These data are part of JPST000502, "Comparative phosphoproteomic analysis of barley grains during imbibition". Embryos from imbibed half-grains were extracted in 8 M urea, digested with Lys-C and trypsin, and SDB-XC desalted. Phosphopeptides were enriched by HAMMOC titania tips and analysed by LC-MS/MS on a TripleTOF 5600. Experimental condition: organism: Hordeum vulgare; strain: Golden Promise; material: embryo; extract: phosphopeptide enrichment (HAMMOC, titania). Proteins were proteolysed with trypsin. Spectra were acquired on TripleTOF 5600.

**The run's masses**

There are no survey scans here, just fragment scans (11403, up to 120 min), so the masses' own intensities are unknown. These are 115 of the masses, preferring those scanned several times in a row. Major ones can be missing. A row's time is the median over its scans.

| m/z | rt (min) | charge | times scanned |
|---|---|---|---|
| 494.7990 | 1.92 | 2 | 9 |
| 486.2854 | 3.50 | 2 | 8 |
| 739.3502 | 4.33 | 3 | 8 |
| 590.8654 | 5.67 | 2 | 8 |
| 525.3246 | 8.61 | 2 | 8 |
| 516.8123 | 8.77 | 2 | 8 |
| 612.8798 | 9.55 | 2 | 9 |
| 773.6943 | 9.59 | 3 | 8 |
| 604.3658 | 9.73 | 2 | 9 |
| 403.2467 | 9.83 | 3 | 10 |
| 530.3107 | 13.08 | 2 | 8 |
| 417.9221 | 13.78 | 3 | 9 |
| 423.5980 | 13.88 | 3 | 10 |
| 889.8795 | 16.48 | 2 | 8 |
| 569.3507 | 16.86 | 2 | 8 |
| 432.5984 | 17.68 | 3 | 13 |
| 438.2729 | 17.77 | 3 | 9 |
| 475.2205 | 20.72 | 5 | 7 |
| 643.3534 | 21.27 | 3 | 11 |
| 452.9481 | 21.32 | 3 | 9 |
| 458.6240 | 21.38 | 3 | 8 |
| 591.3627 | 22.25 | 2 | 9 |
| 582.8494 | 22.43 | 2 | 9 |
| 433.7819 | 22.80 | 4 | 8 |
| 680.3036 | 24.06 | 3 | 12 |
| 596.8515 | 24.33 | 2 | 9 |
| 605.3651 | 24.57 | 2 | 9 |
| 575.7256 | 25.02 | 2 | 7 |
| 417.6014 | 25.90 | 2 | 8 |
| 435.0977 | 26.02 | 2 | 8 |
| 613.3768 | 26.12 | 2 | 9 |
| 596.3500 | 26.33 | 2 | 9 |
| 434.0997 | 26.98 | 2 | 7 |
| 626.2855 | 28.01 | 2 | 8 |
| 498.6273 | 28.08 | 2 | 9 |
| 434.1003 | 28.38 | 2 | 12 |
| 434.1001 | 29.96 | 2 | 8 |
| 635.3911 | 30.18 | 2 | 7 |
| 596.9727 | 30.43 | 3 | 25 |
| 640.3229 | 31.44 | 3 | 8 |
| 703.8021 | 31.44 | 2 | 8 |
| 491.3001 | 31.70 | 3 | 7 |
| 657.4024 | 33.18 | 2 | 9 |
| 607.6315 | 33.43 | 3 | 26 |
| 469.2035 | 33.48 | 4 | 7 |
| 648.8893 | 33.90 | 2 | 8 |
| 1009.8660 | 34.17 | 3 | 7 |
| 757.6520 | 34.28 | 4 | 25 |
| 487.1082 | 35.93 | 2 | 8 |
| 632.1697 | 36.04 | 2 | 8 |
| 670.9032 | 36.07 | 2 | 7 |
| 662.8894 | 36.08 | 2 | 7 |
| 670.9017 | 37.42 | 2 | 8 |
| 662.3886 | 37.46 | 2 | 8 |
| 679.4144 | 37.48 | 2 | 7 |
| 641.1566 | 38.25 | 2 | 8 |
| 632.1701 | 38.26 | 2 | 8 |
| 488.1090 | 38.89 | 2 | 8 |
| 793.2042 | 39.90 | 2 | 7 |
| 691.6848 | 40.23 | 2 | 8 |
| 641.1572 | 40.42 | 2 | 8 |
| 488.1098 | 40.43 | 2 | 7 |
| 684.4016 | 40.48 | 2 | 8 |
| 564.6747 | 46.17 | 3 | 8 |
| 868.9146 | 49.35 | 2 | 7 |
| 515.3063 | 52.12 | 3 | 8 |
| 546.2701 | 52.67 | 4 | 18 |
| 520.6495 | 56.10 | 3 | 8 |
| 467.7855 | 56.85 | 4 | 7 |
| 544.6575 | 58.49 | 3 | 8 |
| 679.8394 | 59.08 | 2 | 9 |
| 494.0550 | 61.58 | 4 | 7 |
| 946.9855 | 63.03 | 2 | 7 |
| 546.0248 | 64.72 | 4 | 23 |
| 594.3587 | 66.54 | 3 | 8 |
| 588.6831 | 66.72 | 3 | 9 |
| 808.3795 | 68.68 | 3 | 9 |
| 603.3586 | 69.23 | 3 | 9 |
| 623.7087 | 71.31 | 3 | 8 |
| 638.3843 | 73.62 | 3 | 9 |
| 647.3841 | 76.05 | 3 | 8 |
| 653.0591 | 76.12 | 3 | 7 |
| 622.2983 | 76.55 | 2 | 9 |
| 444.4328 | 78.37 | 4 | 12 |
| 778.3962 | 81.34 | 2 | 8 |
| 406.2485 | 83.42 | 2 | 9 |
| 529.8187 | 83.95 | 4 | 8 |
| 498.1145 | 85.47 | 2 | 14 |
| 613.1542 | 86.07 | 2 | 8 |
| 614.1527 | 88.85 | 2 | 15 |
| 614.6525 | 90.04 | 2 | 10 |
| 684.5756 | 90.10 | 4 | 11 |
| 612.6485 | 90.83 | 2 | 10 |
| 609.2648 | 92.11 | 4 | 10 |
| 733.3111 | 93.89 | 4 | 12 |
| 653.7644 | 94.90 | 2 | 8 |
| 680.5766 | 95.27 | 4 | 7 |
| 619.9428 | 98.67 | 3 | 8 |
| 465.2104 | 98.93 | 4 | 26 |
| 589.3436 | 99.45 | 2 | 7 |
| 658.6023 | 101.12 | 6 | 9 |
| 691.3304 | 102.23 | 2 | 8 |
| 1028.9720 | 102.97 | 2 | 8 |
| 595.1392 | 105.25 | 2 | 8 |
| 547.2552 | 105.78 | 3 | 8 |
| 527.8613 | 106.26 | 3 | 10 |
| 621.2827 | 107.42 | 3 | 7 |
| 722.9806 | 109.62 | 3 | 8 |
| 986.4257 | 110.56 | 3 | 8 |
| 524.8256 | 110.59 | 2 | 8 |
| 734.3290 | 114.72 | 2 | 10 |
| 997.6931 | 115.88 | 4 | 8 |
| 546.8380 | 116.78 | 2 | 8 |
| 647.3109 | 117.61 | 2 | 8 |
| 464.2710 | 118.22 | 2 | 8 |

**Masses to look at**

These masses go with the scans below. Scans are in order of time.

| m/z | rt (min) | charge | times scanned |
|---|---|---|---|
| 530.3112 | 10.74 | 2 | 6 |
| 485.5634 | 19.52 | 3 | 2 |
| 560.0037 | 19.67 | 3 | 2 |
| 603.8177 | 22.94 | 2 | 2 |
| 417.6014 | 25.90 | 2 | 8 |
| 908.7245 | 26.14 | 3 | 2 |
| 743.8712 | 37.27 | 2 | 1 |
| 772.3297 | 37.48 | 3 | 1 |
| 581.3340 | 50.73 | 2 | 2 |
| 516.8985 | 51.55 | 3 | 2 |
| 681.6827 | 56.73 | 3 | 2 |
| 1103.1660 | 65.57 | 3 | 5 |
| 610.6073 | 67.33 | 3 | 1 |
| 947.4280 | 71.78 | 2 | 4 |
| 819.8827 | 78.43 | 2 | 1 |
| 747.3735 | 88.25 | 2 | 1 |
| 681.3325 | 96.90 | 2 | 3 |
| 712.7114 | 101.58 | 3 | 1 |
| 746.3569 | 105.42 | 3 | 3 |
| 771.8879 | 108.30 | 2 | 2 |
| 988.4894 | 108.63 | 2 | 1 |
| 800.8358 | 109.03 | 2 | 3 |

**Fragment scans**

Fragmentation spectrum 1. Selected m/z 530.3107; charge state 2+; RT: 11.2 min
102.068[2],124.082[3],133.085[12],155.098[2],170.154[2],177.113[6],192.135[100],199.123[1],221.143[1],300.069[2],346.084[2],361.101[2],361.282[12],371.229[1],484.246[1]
Peaks accounted for: no ion series assigned
Matches: unassigned

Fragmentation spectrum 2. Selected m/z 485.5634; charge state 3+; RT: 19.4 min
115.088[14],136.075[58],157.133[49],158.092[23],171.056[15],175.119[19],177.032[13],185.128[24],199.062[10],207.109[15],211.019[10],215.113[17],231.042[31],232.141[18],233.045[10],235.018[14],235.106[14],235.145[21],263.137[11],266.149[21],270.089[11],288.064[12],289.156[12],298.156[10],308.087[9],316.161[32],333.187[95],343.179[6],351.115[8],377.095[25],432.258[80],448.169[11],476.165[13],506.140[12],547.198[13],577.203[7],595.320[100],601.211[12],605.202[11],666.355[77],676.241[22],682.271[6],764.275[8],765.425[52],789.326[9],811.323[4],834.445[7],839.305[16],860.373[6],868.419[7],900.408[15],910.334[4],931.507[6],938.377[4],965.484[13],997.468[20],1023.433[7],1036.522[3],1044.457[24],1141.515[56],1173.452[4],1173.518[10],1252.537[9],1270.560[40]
Peaks accounted for: {"175.119": "y1+ +R", "232.141": "y2+ +G", "333.187": "y3+ +T", "432.258": "y4+ +V", "595.320": "y5+ +Y", "666.355": "y6+ +A", "765.425": "y7+ +V", "1173.518": "y8+ +C[Glutathione]", "1270.560": "y9+ +P", "185.128": "b2+ +LA", "789.326": "b5+ +PC[Glutathione]V", "860.373": "b6+ +A", "1023.433": "b7+ +Y", "158.092": "y1-NH3+", "215.113": "y2-NH3+", "316.161": "y3-NH3+", "289.156": "y5-H2O++", "1252.537": "y9-H2O+", "157.133": "a2+", "235.106": "internal AY", "235.145": "internal YV-CO", "263.137": "internal YV", "506.140": "internal PC[Glutathione]", "605.202": "internal PC[Glutathione]V", "676.241": "internal APC[Glutathione]V", "839.305": "internal PC[Glutathione]VAY", "938.377": "internal PC[Glutathione]VAYV", "136.075": "imm Y"}
Matches:
1. LAPC[Glutathione]VAYVTGR | 90%

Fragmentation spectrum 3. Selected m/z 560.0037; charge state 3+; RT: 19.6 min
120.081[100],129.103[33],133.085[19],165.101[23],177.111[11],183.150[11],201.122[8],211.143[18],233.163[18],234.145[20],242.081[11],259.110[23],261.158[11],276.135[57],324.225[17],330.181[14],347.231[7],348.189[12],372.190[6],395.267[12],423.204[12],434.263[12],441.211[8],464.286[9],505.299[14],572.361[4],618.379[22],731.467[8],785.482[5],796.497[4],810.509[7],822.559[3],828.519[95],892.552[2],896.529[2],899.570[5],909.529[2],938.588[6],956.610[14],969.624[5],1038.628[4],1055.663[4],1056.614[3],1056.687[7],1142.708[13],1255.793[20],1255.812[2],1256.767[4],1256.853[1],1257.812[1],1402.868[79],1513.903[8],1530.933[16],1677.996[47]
Peaks accounted for: {"234.145": "y2+ +SK", "347.231": "y3+ +L", "434.263": "y4+ +S", "505.299": "y5+ +A", "618.379": "y6+ +L", "731.467": "y7+ +L", "828.519": "y8+ +P", "956.610": "y9+ +K", "1055.663": "y10+ +V", "1142.708": "y11+ +S", "1255.793": "y12+ +L", "1402.868": "y13+ +F", "1530.933": "y14+ +Q", "276.135": "b2+ +FQ", "423.204": "b3+ +F", "129.103": "y1-H2O+", "810.509": "y8-H2O+", "938.588": "y9-H2O+", "259.110": "b2-NH3+", "1513.903": "b14-H2O+", "1677.996": "precursor+", "183.150": "internal PL-CO", "201.122": "internal LS", "211.143": "internal PL", "233.163": "internal FL-CO", "261.158": "internal FL", "395.267": "internal PLLA", "120.081": "imm F"}
Matches:
1. FQFLSVKPLLASLSK | 99%

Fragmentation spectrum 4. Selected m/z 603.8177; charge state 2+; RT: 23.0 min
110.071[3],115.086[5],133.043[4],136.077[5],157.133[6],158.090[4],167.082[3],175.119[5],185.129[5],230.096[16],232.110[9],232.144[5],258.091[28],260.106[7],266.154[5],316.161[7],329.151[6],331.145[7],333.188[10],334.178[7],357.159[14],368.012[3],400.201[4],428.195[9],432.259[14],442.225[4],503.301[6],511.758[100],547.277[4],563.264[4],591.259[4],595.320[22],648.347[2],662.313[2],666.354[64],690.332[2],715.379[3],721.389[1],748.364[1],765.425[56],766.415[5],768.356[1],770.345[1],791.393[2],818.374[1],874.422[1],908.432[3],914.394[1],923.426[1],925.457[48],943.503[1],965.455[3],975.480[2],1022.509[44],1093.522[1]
Against scan 2, the neutral mass is about 248.05 Da lighter. The peaks in common include scan 2's b2+, y1+, y3+, y4+, y5+, y6+ and y7+. Shifted by that mass: that scan's y8+ to 925.457, y9+ to 1022.509.
Peaks accounted for: {"175.119": "y1+ +R", "333.188": "y3+ +TG", "432.259": "y4+ +V", "595.320": "y5+ +Y", "666.354": "y6+ +A", "765.425": "y7+ +V", "925.457": "y8+ +C[Carbamidomethyl]", "1022.509": "y9+ +P", "511.758": "y9++", "547.277": "y10++ +A", "185.129": "b2+ +LA", "316.161": "y3-NH3+", "648.347": "y6-H2O+", "908.432": "y8-NH3+", "157.133": "a2+", "230.096": "internal PC[Carbamidomethyl]-CO", "232.110": "internal C[Carbamidomethyl]V-CO", "258.091": "internal PC[Carbamidomethyl]", "260.106": "internal C[Carbamidomethyl]V", "331.145": "internal C[Carbamidomethyl]VA", "334.178": "internal VAY", "357.159": "internal PC[Carbamidomethyl]V", "428.195": "internal APC[Carbamidomethyl]V", "591.259": "internal PC[Carbamidomethyl]VAY", "690.332": "internal PC[Carbamidomethyl]VAYV", "133.043": "imm C(cam)", "136.077": "imm Y"}
Matches:
1. LAPC[Carbamidomethyl]VAYVTGR | 99%

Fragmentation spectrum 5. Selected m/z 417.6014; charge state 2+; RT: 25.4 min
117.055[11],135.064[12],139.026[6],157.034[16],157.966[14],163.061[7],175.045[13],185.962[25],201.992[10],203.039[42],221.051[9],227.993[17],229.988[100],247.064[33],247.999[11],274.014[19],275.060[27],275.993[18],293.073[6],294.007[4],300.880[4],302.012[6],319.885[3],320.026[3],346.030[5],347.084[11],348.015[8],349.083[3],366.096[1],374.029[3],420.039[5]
Peaks accounted for: no ion series assigned
Matches: no confident match

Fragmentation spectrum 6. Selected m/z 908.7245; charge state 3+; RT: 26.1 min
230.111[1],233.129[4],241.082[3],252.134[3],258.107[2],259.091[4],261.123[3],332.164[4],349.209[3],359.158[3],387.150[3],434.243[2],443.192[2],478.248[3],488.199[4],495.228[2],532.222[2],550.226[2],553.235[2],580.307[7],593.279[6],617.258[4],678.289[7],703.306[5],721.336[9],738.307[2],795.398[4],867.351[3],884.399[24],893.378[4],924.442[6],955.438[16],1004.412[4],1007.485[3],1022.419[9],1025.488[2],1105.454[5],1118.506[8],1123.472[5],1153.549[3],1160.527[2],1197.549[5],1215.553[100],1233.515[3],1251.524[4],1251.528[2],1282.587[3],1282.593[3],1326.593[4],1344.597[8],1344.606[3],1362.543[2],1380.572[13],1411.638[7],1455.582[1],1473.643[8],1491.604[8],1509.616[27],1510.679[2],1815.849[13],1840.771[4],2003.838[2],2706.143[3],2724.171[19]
Peaks accounted for: {"349.209": "y3+ +TTK", "478.248": "y4+ +E", "593.279": "y5+ +D", "721.336": "y6+ +Q", "884.399": "y7+ +Y", "955.438": "y8+ +A", "1118.506": "y9+ +Y", "1215.553": "y10+ +P", "1344.597": "y11+ +E", "1473.643": "y12+ +E", "550.226": "b5+", "678.289": "b6+ +Q", "893.378": "b8+ +SQ", "1022.419": "b9+ +E", "1123.472": "b10+ +T", "1251.524": "b11+ +Q", "1380.572": "b12+ +E", "1509.616": "b13+ +E", "1840.771": "b16+ +PYA", "2003.838": "b17+ +Y", "1197.549": "y10-H2O+", "1326.593": "y11-H2O+", "252.134": "b3-H3PO4+", "532.222": "b5-H2O+", "580.307": "b6-H3PO4+", "795.398": "b8-H3PO4+", "924.442": "b9-H3PO4+", "1004.412": "b9-H2O+", "1025.488": "b10-H3PO4+", "1105.454": "b10-H2O+", "1153.549": "b11-H3PO4+", "1233.515": "b11-H2O+", "1282.593": "b12-H3PO4+", "1362.543": "b12-H2O+", "1411.638": "b13-H3PO4+", "1491.604": "b13-H2O+", "2724.171": "precursor+", "233.129": "internal PY-CO", "241.082": "internal EE-H2O", "258.107": "internal QE", "259.091": "internal EE", "261.123": "internal PY", "332.164": "internal PYA", "359.158": "internal QET", "387.150": "internal QEE", "488.199": "internal ETQE", "495.228": "internal PYAY", "738.307": "internal PYAYQD"}
Matches:
1. T[Phospho]PASLQSQETQEEPYAYQDETTK | 80%
2. TPAS[Phospho]LQSQETQEEPYAYQDETTK | 20%
The doubt is over which residue is modified.

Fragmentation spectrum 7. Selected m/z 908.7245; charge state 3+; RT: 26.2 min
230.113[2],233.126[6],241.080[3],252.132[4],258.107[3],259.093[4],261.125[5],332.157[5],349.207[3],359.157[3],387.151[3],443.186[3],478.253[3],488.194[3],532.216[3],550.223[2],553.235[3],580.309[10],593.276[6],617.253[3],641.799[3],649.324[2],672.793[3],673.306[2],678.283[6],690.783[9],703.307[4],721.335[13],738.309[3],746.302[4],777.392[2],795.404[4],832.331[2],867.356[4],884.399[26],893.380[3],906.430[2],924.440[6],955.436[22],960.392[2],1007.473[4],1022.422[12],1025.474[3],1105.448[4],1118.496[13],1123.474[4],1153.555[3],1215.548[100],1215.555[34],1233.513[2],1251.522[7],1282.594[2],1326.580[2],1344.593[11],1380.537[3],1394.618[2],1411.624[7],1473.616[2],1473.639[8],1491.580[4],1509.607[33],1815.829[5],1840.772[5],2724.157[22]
Peaks accounted for: {"349.207": "y3+ +TTK", "478.253": "y4+ +E", "593.276": "y5+ +D", "721.335": "y6+ +Q", "884.399": "y7+ +Y", "955.436": "y8+ +A", "1118.496": "y9+ +Y", "1215.555": "y10+ +P", "1344.593": "y11+ +E", "672.793": "y11++", "1473.639": "y12+ +E", "550.223": "b5+", "678.283": "b6+ +Q", "893.380": "b8+ +SQ", "1022.422": "b9+ +E", "1123.474": "b10+ +T", "1251.522": "b11+ +Q", "1509.607": "b13+ +EE", "1840.772": "b16+ +PYA", "1326.580": "y11-H2O+", "252.132": "b3-H3PO4+", "532.216": "b5-H2O+", "580.309": "b6-H3PO4+", "795.404": "b8-H3PO4+", "924.440": "b9-H3PO4+", "1025.474": "b10-H3PO4+", "1105.448": "b10-H2O+", "1153.555": "b11-H3PO4+", "1233.513": "b11-H2O+", "1282.594": "b12-H3PO4+", "1411.624": "b13-H3PO4+", "1491.580": "b13-H2O+", "2724.157": "precursor+", "230.113": "internal TQ", "233.126": "internal PY-CO", "241.080": "internal EE-H2O", "258.107": "internal QE", "259.093": "internal EE", "261.125": "internal PY", "359.157": "internal QET", "387.151": "internal QEE", "488.194": "internal ETQE", "738.309": "internal PYAYQD"}
Matches:
1. T[Phospho]PASLQSQETQEEPYAYQDETTK | 90%
2. TPAS[Phospho]LQSQETQEEPYAYQDETTK | 5%
The doubt is over which residue is modified.

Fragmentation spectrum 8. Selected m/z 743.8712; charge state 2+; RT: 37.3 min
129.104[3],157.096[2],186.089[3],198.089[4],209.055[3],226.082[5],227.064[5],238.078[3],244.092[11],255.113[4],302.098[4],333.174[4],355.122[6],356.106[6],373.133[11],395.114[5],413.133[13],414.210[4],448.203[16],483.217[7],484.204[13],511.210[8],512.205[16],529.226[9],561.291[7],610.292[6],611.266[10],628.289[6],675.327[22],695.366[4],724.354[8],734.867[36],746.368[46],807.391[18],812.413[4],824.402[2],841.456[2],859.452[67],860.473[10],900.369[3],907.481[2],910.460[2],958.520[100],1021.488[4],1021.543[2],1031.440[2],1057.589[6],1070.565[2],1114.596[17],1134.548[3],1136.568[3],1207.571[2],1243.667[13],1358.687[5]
Peaks accounted for: {"333.174": "y3+ +ADK", "448.203": "y4+ +D", "561.291": "y5+ +L", "675.327": "y6+ +N", "746.368": "y7+ +A", "859.452": "y8+ +I", "958.520": "y9+ +V", "1057.589": "y10+ +V", "1114.596": "y11+ +G", "1243.667": "y12+ +E", "1358.687": "y13+ +D", "244.092": "b2+ +QD", "373.133": "b3+ +E", "529.226": "b5+ +GV", "628.289": "b6+ +V", "812.413": "b8+ +IA", "129.104": "y1-H2O+", "841.456": "y8-H2O+", "226.082": "b2-H2O+", "227.064": "b2-NH3+", "355.122": "b3-H2O+", "356.106": "b3-NH3+", "413.133": "b4-NH3+", "511.210": "b5-H2O+", "512.205": "b5-NH3+", "610.292": "b6-H2O+", "611.266": "b6-NH3+", "724.354": "b7-NH3+", "1021.543": "b10-H2O+", "1136.568": "b11-H2O+", "1207.571": "b12-H2O+", "734.867": "precursor-H2O++", "157.096": "internal GV", "186.089": "internal AN", "302.098": "internal DEG"}
Matches:
1. QDEGVVIANLDADK | 99%

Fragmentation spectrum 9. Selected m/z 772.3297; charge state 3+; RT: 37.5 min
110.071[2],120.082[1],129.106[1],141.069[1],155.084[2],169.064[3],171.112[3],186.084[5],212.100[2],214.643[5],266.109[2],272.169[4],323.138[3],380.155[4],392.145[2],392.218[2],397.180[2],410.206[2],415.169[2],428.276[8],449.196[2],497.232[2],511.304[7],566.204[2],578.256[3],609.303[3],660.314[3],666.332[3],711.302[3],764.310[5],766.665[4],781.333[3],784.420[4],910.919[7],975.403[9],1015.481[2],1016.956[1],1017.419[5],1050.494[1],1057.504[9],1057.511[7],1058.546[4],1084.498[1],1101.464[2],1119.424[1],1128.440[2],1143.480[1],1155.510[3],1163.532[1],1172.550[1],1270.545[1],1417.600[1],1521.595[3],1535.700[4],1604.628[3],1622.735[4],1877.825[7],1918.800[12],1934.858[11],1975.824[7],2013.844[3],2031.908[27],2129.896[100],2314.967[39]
Peaks accounted for: {"428.276": "y3+ +PRR", "214.643": "y3++", "781.333": "y6+ +GDT[Phospho]", "1155.510": "y9+ +WST", "578.256": "y9++", "1270.545": "y10+ +D", "1417.600": "y11+ +F", "1918.800": "y16+", "1975.824": "y17+ +G", "2129.896": "y19+ +PG", "186.084": "b2+ +AN", "397.180": "b5+ +PGG", "511.304": "y4-H3PO4+", "764.310": "y6-NH3+", "784.420": "y7-H3PO4+", "1057.511": "y9-H3PO4+", "1172.550": "y10-H3PO4+", "660.314": "y11-H3PO4++", "1535.700": "y13-H3PO4+", "1622.735": "y14-H3PO4+", "910.919": "y16-H3PO4++", "1877.825": "y17-H3PO4+", "1934.858": "y18-H3PO4+", "2031.908": "y19-H3PO4+", "169.064": "b2-NH3+", "266.109": "b3-NH3+", "323.138": "b4-NH3+", "380.155": "b5-NH3+", "1143.480": "b12-NH3+", "766.665": "precursor-NH3+++", "155.084": "internal PG", "392.145": "internal EFD", "410.206": "internal PGGPT", "120.082": "imm F"}
Matches:
1. ANPGGPTSSEFDWSTGDT[Phospho]PRR | 98%

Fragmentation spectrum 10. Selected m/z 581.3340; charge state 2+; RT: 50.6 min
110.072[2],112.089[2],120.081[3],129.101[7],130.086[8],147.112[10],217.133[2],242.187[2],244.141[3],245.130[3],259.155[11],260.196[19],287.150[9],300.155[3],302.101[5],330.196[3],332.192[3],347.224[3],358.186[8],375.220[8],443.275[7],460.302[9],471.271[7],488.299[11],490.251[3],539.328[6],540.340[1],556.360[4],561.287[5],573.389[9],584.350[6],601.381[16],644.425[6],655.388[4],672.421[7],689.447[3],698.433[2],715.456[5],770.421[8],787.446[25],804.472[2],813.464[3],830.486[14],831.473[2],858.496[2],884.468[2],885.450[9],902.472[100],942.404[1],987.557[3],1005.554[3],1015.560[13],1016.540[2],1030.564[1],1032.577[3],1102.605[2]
Peaks accounted for: {"147.112": "y1+ +K", "260.196": "y2+ +L", "490.251": "y4+ +DD", "561.287": "y5+ +A", "858.496": "y8+ +ALL", "1005.554": "y9+ +F", "375.220": "b3+ +RFA", "488.299": "b4+ +L", "601.381": "b5+ +L", "672.421": "b6+ +A", "787.446": "b7+ +D", "902.472": "b8+ +D", "1015.560": "b9+ +L", "129.101": "y1-H2O+", "130.086": "y1-NH3+", "242.187": "y2-H2O+", "987.557": "y9-H2O+", "287.150": "b2-NH3+", "358.186": "b3-NH3+", "471.271": "b4-NH3+", "584.350": "b5-NH3+", "655.388": "b6-NH3+", "770.421": "b7-NH3+", "884.468": "b8-H2O+", "885.450": "b8-NH3+", "347.224": "a3+", "460.302": "a4+", "573.389": "a5+", "644.425": "a6+", "300.155": "internal LAD", "120.081": "imm F"}
Matches:
1. RFALLADDLK | 99%

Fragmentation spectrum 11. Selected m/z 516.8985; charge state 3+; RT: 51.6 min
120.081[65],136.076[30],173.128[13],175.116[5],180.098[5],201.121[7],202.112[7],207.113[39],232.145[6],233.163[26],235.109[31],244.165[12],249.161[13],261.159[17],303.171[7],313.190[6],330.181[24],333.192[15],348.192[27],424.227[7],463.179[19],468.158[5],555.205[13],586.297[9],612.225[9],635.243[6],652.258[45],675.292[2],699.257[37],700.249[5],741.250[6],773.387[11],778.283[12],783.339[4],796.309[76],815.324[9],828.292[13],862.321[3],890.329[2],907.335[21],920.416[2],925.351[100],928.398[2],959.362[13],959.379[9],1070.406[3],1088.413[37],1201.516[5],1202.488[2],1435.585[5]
Peaks accounted for: {"175.116": "y1+ +R", "333.192": "y3+ +TG", "828.292": "y5+ +SC[Glutathione]", "925.351": "y6+ +P", "463.179": "y6++", "1088.413": "y7+ +Y", "1201.516": "y8+ +L", "1435.585": "y10+ +SF", "201.121": "b2+ +LS", "348.192": "b3+ +F", "907.335": "y6-H2O+", "1070.406": "y7-H2O+", "330.181": "b3-H2O+", "173.128": "a2+", "207.113": "internal SF-CO", "233.163": "internal FL-CO", "235.109": "internal SF", "261.159": "internal FL", "424.227": "internal FLY", "120.081": "imm F", "136.076": "imm Y"}
Matches:
1. LSFLYPSC[Glutathione]TGR | 85%

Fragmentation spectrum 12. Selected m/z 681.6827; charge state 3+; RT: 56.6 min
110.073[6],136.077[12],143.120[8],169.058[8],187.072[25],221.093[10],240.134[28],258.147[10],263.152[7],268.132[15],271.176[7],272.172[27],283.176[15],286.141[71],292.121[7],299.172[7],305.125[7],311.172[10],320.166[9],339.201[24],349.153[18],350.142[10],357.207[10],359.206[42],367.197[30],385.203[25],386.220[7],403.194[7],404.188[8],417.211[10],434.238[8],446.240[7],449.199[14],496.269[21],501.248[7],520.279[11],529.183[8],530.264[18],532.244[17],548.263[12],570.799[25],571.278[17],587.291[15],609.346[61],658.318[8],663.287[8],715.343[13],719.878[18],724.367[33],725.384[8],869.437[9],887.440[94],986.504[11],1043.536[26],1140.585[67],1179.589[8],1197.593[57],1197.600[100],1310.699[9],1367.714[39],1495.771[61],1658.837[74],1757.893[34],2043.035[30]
Peaks accounted for: {"272.172": "y2+ +PR", "359.206": "y3+ +S", "496.269": "y4+ +H", "609.346": "y5+ +I", "724.367": "y6+ +D", "887.440": "y7+ +Y", "986.504": "y8+ +V", "1043.536": "y9+ +G", "1140.585": "y10+ +P", "570.799": "y10++", "1197.600": "y11+ +G", "1310.699": "y12+ +I", "1367.714": "y13+ +G", "719.878": "y14++ +A", "1495.771": "y15+ +G", "1658.837": "y16+ +Y", "1757.893": "y17+ +V", "187.072": "b2+ +EG", "286.141": "b3+ +V", "385.203": "b4+ +V", "548.263": "b5+ +Y", "869.437": "y7-H2O+", "1179.589": "y11-H2O+", "169.058": "b2-H2O+", "268.132": "b3-H2O+", "367.197": "b4-H2O+", "530.264": "b5-H2O+", "587.291": "b6-H2O+", "658.318": "b7-H2O+", "715.343": "b8-H2O+", "258.147": "a3+", "520.279": "a5+", "2043.035": "precursor+", "221.093": "internal YG", "299.172": "internal GAGI", "311.172": "internal GPGV", "349.153": "internal YGAG", "532.244": "internal PGVYD", "110.073": "imm H", "136.077": "imm Y"}
Matches:
1. EGVVYGAGIGPGVYDIHSPR | 99%

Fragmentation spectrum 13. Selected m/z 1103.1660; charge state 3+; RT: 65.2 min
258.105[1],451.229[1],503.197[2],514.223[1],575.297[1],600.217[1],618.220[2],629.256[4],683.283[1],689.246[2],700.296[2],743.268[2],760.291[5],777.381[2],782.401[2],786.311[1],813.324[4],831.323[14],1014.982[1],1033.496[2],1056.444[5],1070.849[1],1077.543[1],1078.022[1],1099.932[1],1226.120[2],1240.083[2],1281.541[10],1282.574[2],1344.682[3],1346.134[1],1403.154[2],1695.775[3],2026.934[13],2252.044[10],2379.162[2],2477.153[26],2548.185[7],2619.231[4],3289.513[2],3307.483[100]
Peaks accounted for: {"575.297": "y5+", "777.381": "y7+ +AM", "1033.496": "y9+ +QQ", "1344.682": "y12+ +PLT", "1695.775": "y15+ +PSS[Phospho]", "2026.934": "y18+ +PPH", "2252.044": "y21+ +PGA", "2477.153": "y23+ +PQ", "2548.185": "y24+ +A", "2619.231": "y25+ +A", "1403.154": "y27++ +DA", "503.197": "b5+", "618.220": "b6+ +D", "689.246": "b7+ +A", "760.291": "b8+ +A", "831.323": "b9+ +A", "1056.444": "b11+ +PQ", "1281.541": "b14+ +PGA", "1077.543": "y21-H3PO4++", "2379.162": "y23-H3PO4+", "600.217": "b6-H2O+", "743.268": "b8-NH3+", "813.324": "b9-H2O+", "3307.483": "precursor+", "451.229": "internal PQPGA"}
Matches:
1. AMDGQDAAAPQPGAPPHPSS[Phospho]PLTQQAMELEGK | 70%
2. AMDGQDAAAPQPGAPPHPS[Phospho]SPLTQQAMELEGK | 15%
The doubt is over which residue is modified.

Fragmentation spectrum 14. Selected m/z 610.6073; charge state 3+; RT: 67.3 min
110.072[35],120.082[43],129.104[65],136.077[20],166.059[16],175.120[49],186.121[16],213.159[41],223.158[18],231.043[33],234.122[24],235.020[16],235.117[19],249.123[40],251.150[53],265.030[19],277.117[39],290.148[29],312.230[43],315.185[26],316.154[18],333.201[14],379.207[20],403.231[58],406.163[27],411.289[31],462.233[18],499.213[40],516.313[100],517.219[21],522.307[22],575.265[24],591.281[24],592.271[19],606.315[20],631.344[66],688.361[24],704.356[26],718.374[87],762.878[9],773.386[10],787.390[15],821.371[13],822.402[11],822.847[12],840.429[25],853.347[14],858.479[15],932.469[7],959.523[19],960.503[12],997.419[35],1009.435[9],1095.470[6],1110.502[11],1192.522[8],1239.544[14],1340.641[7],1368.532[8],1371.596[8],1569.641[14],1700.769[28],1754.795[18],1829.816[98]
Peaks accounted for: no ion series assigned
Matches: unknown

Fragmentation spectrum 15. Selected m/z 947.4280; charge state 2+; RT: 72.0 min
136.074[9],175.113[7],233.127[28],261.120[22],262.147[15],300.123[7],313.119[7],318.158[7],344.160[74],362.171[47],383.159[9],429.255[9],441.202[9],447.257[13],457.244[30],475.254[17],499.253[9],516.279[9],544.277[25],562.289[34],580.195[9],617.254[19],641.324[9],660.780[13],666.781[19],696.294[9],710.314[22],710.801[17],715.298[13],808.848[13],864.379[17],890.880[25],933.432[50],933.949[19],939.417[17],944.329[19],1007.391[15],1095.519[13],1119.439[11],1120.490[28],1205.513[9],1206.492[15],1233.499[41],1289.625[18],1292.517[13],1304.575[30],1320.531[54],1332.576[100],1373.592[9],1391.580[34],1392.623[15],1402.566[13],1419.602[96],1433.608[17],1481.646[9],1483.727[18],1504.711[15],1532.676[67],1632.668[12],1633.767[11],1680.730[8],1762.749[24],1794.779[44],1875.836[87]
Peaks accounted for: no ion series assigned
Matches: no confident match

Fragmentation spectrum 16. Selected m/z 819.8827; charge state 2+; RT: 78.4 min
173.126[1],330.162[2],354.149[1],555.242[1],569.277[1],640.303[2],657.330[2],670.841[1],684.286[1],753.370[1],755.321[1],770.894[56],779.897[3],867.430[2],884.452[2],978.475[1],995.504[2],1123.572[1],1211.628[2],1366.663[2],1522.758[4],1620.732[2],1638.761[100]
Peaks accounted for: {"555.242": "y4+", "684.286": "y5+ +E", "755.321": "y6+ +A", "657.330": "b6+", "884.452": "b8+ +NL", "1211.628": "y11-H3PO4+", "670.841": "y12-H3PO4++", "640.303": "b6-NH3+", "867.430": "b8-NH3+", "1366.663": "b13-H3PO4+", "173.126": "a2+", "770.894": "precursor-H3PO4++", "1638.761": "precursor+"}
Matches:
1. SLEAQQNLAEGRS[Phospho]R | 99%

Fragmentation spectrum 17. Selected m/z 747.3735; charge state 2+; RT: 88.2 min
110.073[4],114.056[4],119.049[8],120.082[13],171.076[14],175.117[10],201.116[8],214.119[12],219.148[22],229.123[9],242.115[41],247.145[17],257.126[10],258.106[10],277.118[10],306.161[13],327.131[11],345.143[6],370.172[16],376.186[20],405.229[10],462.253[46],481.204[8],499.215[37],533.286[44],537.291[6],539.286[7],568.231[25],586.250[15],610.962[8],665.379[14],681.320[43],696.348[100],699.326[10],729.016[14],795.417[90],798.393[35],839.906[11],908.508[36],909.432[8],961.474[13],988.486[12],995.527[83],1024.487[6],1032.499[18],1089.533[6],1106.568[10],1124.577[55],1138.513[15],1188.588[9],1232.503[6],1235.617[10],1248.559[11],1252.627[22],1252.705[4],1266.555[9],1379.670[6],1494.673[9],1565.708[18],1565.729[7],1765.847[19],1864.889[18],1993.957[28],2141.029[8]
Peaks accounted for: {"175.117": "y1+ +R", "306.161": "y2+ +M", "405.229": "y3+ +V", "462.253": "y4+ +G", "533.286": "y5+ +A", "696.348": "y6+ +Y", "795.417": "y7+ +V", "908.508": "y8+ +L", "995.527": "y9+ +S", "1124.577": "y10+ +E", "1252.627": "y11+ +Q", "114.056": "b1+ +[Acetyl]-A", "171.076": "b2+ +G", "242.115": "b3+ +A", "370.172": "b4+ +Q", "499.215": "b5+ +E", "586.250": "b6+ +S", "699.326": "b7+ +L", "798.393": "b8+ +V", "961.474": "b9+ +Y", "1032.499": "b10+ +A", "1089.533": "b11+ +G", "1188.588": "b12+ +V", "1106.568": "y10-H2O+", "1235.617": "y11-NH3+", "481.204": "b5-H2O+", "568.231": "b6-H2O+", "681.320": "b7-H2O+", "214.119": "a3+", "257.126": "internal GAQ", "327.131": "internal QES-H2O", "345.143": "internal QES"}
Matches:
1. [Acetyl]-AGAQESLVYAGVMR | 99%
Likely interfering peptide: VFEVSLADLQNDEDQAYRK [z=3] - b2+ 247.145, b3+ 376.186, y9+ 1138.513, y12+ 1494.673, y13+ 1565.729, y15+ 1765.847, y17+ 1993.957, y18+ 2141.029

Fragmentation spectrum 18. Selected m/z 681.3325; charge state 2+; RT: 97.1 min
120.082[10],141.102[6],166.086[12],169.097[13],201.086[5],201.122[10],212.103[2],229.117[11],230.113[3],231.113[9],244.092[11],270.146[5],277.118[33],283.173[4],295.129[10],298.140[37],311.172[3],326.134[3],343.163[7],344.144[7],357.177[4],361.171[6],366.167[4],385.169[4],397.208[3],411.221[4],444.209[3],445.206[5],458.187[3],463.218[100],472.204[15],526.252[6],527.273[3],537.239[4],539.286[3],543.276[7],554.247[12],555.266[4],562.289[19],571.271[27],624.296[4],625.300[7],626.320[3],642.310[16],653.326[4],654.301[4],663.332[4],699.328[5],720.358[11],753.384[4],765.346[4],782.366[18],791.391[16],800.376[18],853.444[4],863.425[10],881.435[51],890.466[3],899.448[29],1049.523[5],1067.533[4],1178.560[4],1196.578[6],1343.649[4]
Peaks accounted for: {"166.086": "y1+ +F", "295.129": "y2+ +E", "366.167": "y3+ +A", "463.218": "y4+ +P", "562.289": "y5+ +V", "663.332": "y6+ +T", "720.358": "y7+ +G", "791.391": "y8+ +A", "890.466": "y9+ +V", "229.117": "b2+ +DL", "344.144": "b3+ +D", "472.204": "b4+ +Q", "571.271": "b5+ +V", "642.310": "b6+ +A", "699.328": "b7+ +G", "800.376": "b8+ +T", "899.448": "b9+ +V", "1067.533": "b11+ +PA", "1196.578": "b12+ +E", "277.118": "y2-H2O+", "445.206": "y4-H2O+", "326.134": "b3-H2O+", "554.247": "b5-NH3+", "624.296": "b6-H2O+", "782.366": "b8-H2O+", "881.435": "b9-H2O+", "1049.523": "b11-H2O+", "1178.560": "b12-H2O+", "201.122": "a2+", "444.209": "a4+", "543.276": "a5+", "141.102": "internal PA-CO", "169.097": "internal PA", "201.086": "internal AE", "212.103": "internal AGT-H2O", "230.113": "internal AGT", "244.092": "internal DQ", "298.140": "internal PAE", "343.163": "internal DQV", "357.177": "internal LDQ", "397.208": "internal VPAE", "120.082": "imm F"}
Matches:
1. DLDQVAGTVPAEF | 99%

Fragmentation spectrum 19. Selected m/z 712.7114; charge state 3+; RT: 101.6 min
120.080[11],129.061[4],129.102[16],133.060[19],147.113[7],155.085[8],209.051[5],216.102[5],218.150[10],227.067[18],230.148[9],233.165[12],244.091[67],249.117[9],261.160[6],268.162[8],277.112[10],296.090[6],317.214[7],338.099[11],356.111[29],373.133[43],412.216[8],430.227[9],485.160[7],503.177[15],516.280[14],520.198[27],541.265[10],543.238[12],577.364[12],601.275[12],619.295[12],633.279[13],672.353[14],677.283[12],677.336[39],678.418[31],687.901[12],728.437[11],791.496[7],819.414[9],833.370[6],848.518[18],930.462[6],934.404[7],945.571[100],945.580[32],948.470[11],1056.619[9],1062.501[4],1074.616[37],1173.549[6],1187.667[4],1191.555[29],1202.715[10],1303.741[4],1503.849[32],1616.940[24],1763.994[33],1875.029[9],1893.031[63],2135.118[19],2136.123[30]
Peaks accounted for: {"147.113": "y1+ +K", "218.150": "y2+ +A", "317.214": "y3+ +V", "577.364": "y5+ +FL", "678.418": "y6+ +T", "791.496": "y7+ +I", "848.518": "y8+ +G", "945.580": "y9+ +P", "1074.616": "y10+ +E", "1202.715": "y11+ +K", "1303.741": "y12+ +T", "687.901": "y13++ +A", "1503.849": "y14+ +E", "1616.940": "y15+ +I", "1763.994": "y16+ +F", "1893.031": "y17+ +E", "244.091": "b2+ +DQ", "373.133": "b3+ +E", "520.198": "b4+ +F", "633.279": "b5+ +I", "833.370": "b7+ +EA", "934.404": "b8+ +T", "1062.501": "b9+ +K", "1191.555": "b10+ +E", "129.102": "y1-H2O+", "1056.619": "y10-H2O+", "1875.029": "y17-H2O+", "227.067": "b2-NH3+", "356.111": "b3-NH3+", "503.177": "b4-NH3+", "1173.549": "b10-H2O+", "216.102": "a2+", "2136.123": "precursor+", "230.148": "internal TK", "233.165": "internal FI-CO", "261.160": "internal FI", "412.216": "internal KEPG", "430.227": "internal EATK", "516.280": "internal PGITF", "120.080": "imm F"}
Matches:
1. DQEFIEATKEPGITFLVAK | 99%

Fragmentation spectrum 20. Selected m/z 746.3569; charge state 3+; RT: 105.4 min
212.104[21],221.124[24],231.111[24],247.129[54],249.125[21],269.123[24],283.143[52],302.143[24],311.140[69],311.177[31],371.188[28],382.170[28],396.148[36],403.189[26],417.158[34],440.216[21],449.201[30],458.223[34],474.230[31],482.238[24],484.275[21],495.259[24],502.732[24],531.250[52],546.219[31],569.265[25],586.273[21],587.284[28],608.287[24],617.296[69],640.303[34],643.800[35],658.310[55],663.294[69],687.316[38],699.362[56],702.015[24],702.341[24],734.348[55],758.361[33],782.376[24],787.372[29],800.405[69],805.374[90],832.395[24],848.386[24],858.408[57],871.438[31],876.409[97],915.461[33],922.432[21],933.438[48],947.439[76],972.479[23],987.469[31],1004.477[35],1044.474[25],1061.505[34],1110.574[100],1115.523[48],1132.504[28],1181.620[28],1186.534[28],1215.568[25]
Peaks accounted for: {"247.129": "y2+ +ID", "832.395": "y8+", "933.438": "y9+ +T", "249.125": "b2+ +FT", "449.201": "b4+ +AE", "663.294": "b6+ +DV", "734.348": "b7+ +A", "805.374": "b8+ +A", "876.409": "b9+ +A", "947.439": "b10+ +A", "1004.477": "b11+ +G", "1061.505": "b12+ +G", "687.316": "y6-NH3+", "758.361": "y7-NH3+", "987.469": "y10-NH3+", "231.111": "b2-H2O+", "546.219": "b5-H2O+", "787.372": "b8-H2O+", "858.408": "b9-H2O+", "1215.568": "b14-H2O+", "458.223": "internal SLQE", "484.275": "internal LQEI"}
Matches:
1. FTAEDVAAAAGGATATGASLQEID | 99%

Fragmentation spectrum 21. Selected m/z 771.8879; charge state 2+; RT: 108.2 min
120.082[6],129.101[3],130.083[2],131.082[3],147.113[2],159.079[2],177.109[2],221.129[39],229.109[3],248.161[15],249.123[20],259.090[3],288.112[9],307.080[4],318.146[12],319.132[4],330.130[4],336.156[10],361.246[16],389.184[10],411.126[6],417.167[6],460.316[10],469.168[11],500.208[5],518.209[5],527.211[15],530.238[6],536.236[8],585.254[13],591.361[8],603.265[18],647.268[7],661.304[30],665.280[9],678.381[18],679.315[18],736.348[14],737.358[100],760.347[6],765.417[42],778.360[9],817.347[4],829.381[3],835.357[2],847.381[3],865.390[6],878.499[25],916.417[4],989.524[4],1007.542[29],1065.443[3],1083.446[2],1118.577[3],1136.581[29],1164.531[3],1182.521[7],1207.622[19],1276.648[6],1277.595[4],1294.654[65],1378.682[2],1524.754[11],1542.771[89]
Peaks accounted for: {"147.113": "y1+ +K", "248.161": "y2+ +T", "361.246": "y3+ +L", "460.316": "y4+ +V", "591.361": "y5+ +M", "678.381": "y6+ +S", "765.417": "y7+ +S", "878.499": "y8+ +I", "1007.542": "y9+ +E", "1136.581": "y10+ +E", "1207.622": "y11+ +A", "1294.654": "y12+ +S", "249.123": "b2+ +TF", "336.156": "b3+ +S", "536.236": "b5+ +AE", "665.280": "b6+ +E", "778.360": "b7+ +I", "865.390": "b8+ +S", "1083.446": "b10+ +SM", "1182.521": "b11+ +V", "129.101": "y1-H2O+", "989.524": "y9-H2O+", "1118.577": "y10-H2O+", "1276.648": "y12-H2O+", "318.146": "b3-H2O+", "389.184": "b4-H2O+", "647.268": "b6-H2O+", "760.347": "b7-H2O+", "847.381": "b8-H2O+", "1065.443": "b10-H2O+", "1164.531": "b11-H2O+", "1277.595": "b12-H2O+", "1378.682": "b13-H2O+", "221.129": "a2+", "1542.771": "precursor+", "259.090": "internal EE", "330.130": "internal AEE", "120.082": "imm F"}
Matches:
1. TFSAEEISSMVLTK | 99%

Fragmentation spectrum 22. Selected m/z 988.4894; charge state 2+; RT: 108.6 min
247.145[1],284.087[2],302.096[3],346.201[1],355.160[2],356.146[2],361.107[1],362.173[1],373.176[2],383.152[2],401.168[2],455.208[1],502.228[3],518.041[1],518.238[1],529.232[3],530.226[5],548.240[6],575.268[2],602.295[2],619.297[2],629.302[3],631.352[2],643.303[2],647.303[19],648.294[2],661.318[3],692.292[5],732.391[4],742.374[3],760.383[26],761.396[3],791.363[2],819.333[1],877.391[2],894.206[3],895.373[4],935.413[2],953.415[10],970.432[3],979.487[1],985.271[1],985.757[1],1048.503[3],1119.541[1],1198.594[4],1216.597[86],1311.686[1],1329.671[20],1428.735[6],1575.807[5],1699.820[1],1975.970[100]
Peaks accounted for: {"529.232": "y5+", "692.292": "y6+ +Y", "791.363": "y7+ +V", "1048.503": "y10+ +GSI", "1119.541": "y11+ +A", "1216.597": "y12+ +P", "1329.671": "y13+ +I", "1428.735": "y14+ +V", "1575.807": "y15+ +F", "302.096": "b3+ +EGD", "401.168": "b4+ +V", "548.240": "b5+ +F", "647.303": "b6+ +V", "760.383": "b7+ +I", "1198.594": "y12-H2O+", "1311.686": "y13-H2O+", "284.087": "b3-H2O+", "383.152": "b4-H2O+", "530.226": "b5-H2O+", "629.302": "b6-H2O+", "742.374": "b7-H2O+", "732.391": "a7+", "979.487": "precursor-H2O++", "1975.970": "precursor+"}
Matches:
1. EGDVFVIPAGSIVYSANTH | 99%

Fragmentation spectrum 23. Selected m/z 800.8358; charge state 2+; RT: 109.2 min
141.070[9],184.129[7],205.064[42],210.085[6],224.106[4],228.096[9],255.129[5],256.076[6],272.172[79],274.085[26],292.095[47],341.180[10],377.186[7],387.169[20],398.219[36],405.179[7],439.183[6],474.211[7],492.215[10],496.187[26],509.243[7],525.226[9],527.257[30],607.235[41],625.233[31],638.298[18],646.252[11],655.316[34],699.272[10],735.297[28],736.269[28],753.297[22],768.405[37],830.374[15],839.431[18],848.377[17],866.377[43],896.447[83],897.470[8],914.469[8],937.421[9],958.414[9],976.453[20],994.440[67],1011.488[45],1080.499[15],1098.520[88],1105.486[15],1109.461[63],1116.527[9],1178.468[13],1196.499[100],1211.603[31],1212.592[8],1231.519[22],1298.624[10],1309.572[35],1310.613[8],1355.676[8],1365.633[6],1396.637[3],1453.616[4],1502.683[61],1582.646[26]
Peaks accounted for: {"272.172": "y2+ +PR", "496.187": "y4+ +GS[Phospho]", "625.233": "y5+ +E", "753.297": "y6+ +Q", "866.377": "y7+ +L", "937.421": "y8+ +A", "994.440": "y9+ +G", "1109.461": "y10+ +D", "1196.499": "y11+ +S", "1309.572": "y12+ +L", "1396.637": "y13+ +S", "1453.616": "y14+ +G", "205.064": "b2+ +M[Oxidation]G", "292.095": "b3+ +S", "405.179": "b4+ +L", "492.215": "b5+ +S", "607.235": "b6+ +D", "735.297": "b8+ +GA", "848.377": "b9+ +L", "976.453": "b10+ +Q", "1105.486": "b11+ +E", "398.219": "y4-H3PO4+", "527.257": "y5-H3PO4+", "655.316": "y6-H3PO4+", "736.269": "y6-NH3+", "768.405": "y7-H3PO4+", "839.431": "y8-H3PO4+", "896.447": "y9-H3PO4+", "1011.488": "y10-H3PO4+", "1098.520": "y11-H3PO4+", "1178.468": "y11-H2O+", "1211.603": "y12-H3PO4+", "1298.624": "y13-H3PO4+", "1355.676": "y14-H3PO4+", "228.096": "b3-CH4SO+", "274.085": "b3-H2O+", "341.180": "b4-CH4SO+", "387.169": "b4-H2O+", "474.211": "b5-H2O+", "646.252": "b7-H2O+", "830.374": "b9-H2O+", "958.414": "b10-H2O+", "1231.519": "b13-H3PO4+", "377.186": "a4+"}
Matches:
1. M[Oxidation]GSLSDGALQEGS[Phospho]PR | 99%

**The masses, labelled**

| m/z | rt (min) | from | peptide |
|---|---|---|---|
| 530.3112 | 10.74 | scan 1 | unlabelled |
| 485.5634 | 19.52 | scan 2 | LAPC[Glutathione]VAYVTGR |
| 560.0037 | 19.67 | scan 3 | FQFLSVKPLLASLSK |
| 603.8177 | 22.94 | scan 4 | LAPC[Carbamidomethyl]VAYVTGR |
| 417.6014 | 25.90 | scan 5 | unlabelled |
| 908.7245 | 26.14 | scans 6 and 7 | T[Phospho]PASLQSQETQEEPYAYQDETTK (site uncertain) |
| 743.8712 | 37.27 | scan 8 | QDEGVVIANLDADK |
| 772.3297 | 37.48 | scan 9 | ANPGGPTSSEFDWSTGDT[Phospho]PRR |
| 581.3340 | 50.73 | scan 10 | RFALLADDLK |
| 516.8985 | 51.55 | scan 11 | LSFLYPSC[Glutathione]TGR |
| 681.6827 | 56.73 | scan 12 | EGVVYGAGIGPGVYDIHSPR |
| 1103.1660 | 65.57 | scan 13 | AMDGQDAAAPQPGAPPHPSS[Phospho]PLTQQAMELEGK (site uncertain) |
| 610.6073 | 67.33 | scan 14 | unlabelled |
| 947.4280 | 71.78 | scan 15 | unlabelled |
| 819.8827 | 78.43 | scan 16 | SLEAQQNLAEGRS[Phospho]R |
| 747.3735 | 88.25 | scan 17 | [Acetyl]-AGAQESLVYAGVMR |
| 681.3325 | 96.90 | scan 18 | DLDQVAGTVPAEF |
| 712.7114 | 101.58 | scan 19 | DQEFIEATKEPGITFLVAK |
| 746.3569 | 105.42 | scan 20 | FTAEDVAAAAGGATATGASLQEID |
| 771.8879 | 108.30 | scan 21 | TFSAEEISSMVLTK |
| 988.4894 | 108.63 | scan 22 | EGDVFVIPAGSIVYSANTH |
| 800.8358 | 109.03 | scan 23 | M[Oxidation]GSLSDGALQEGS[Phospho]PR |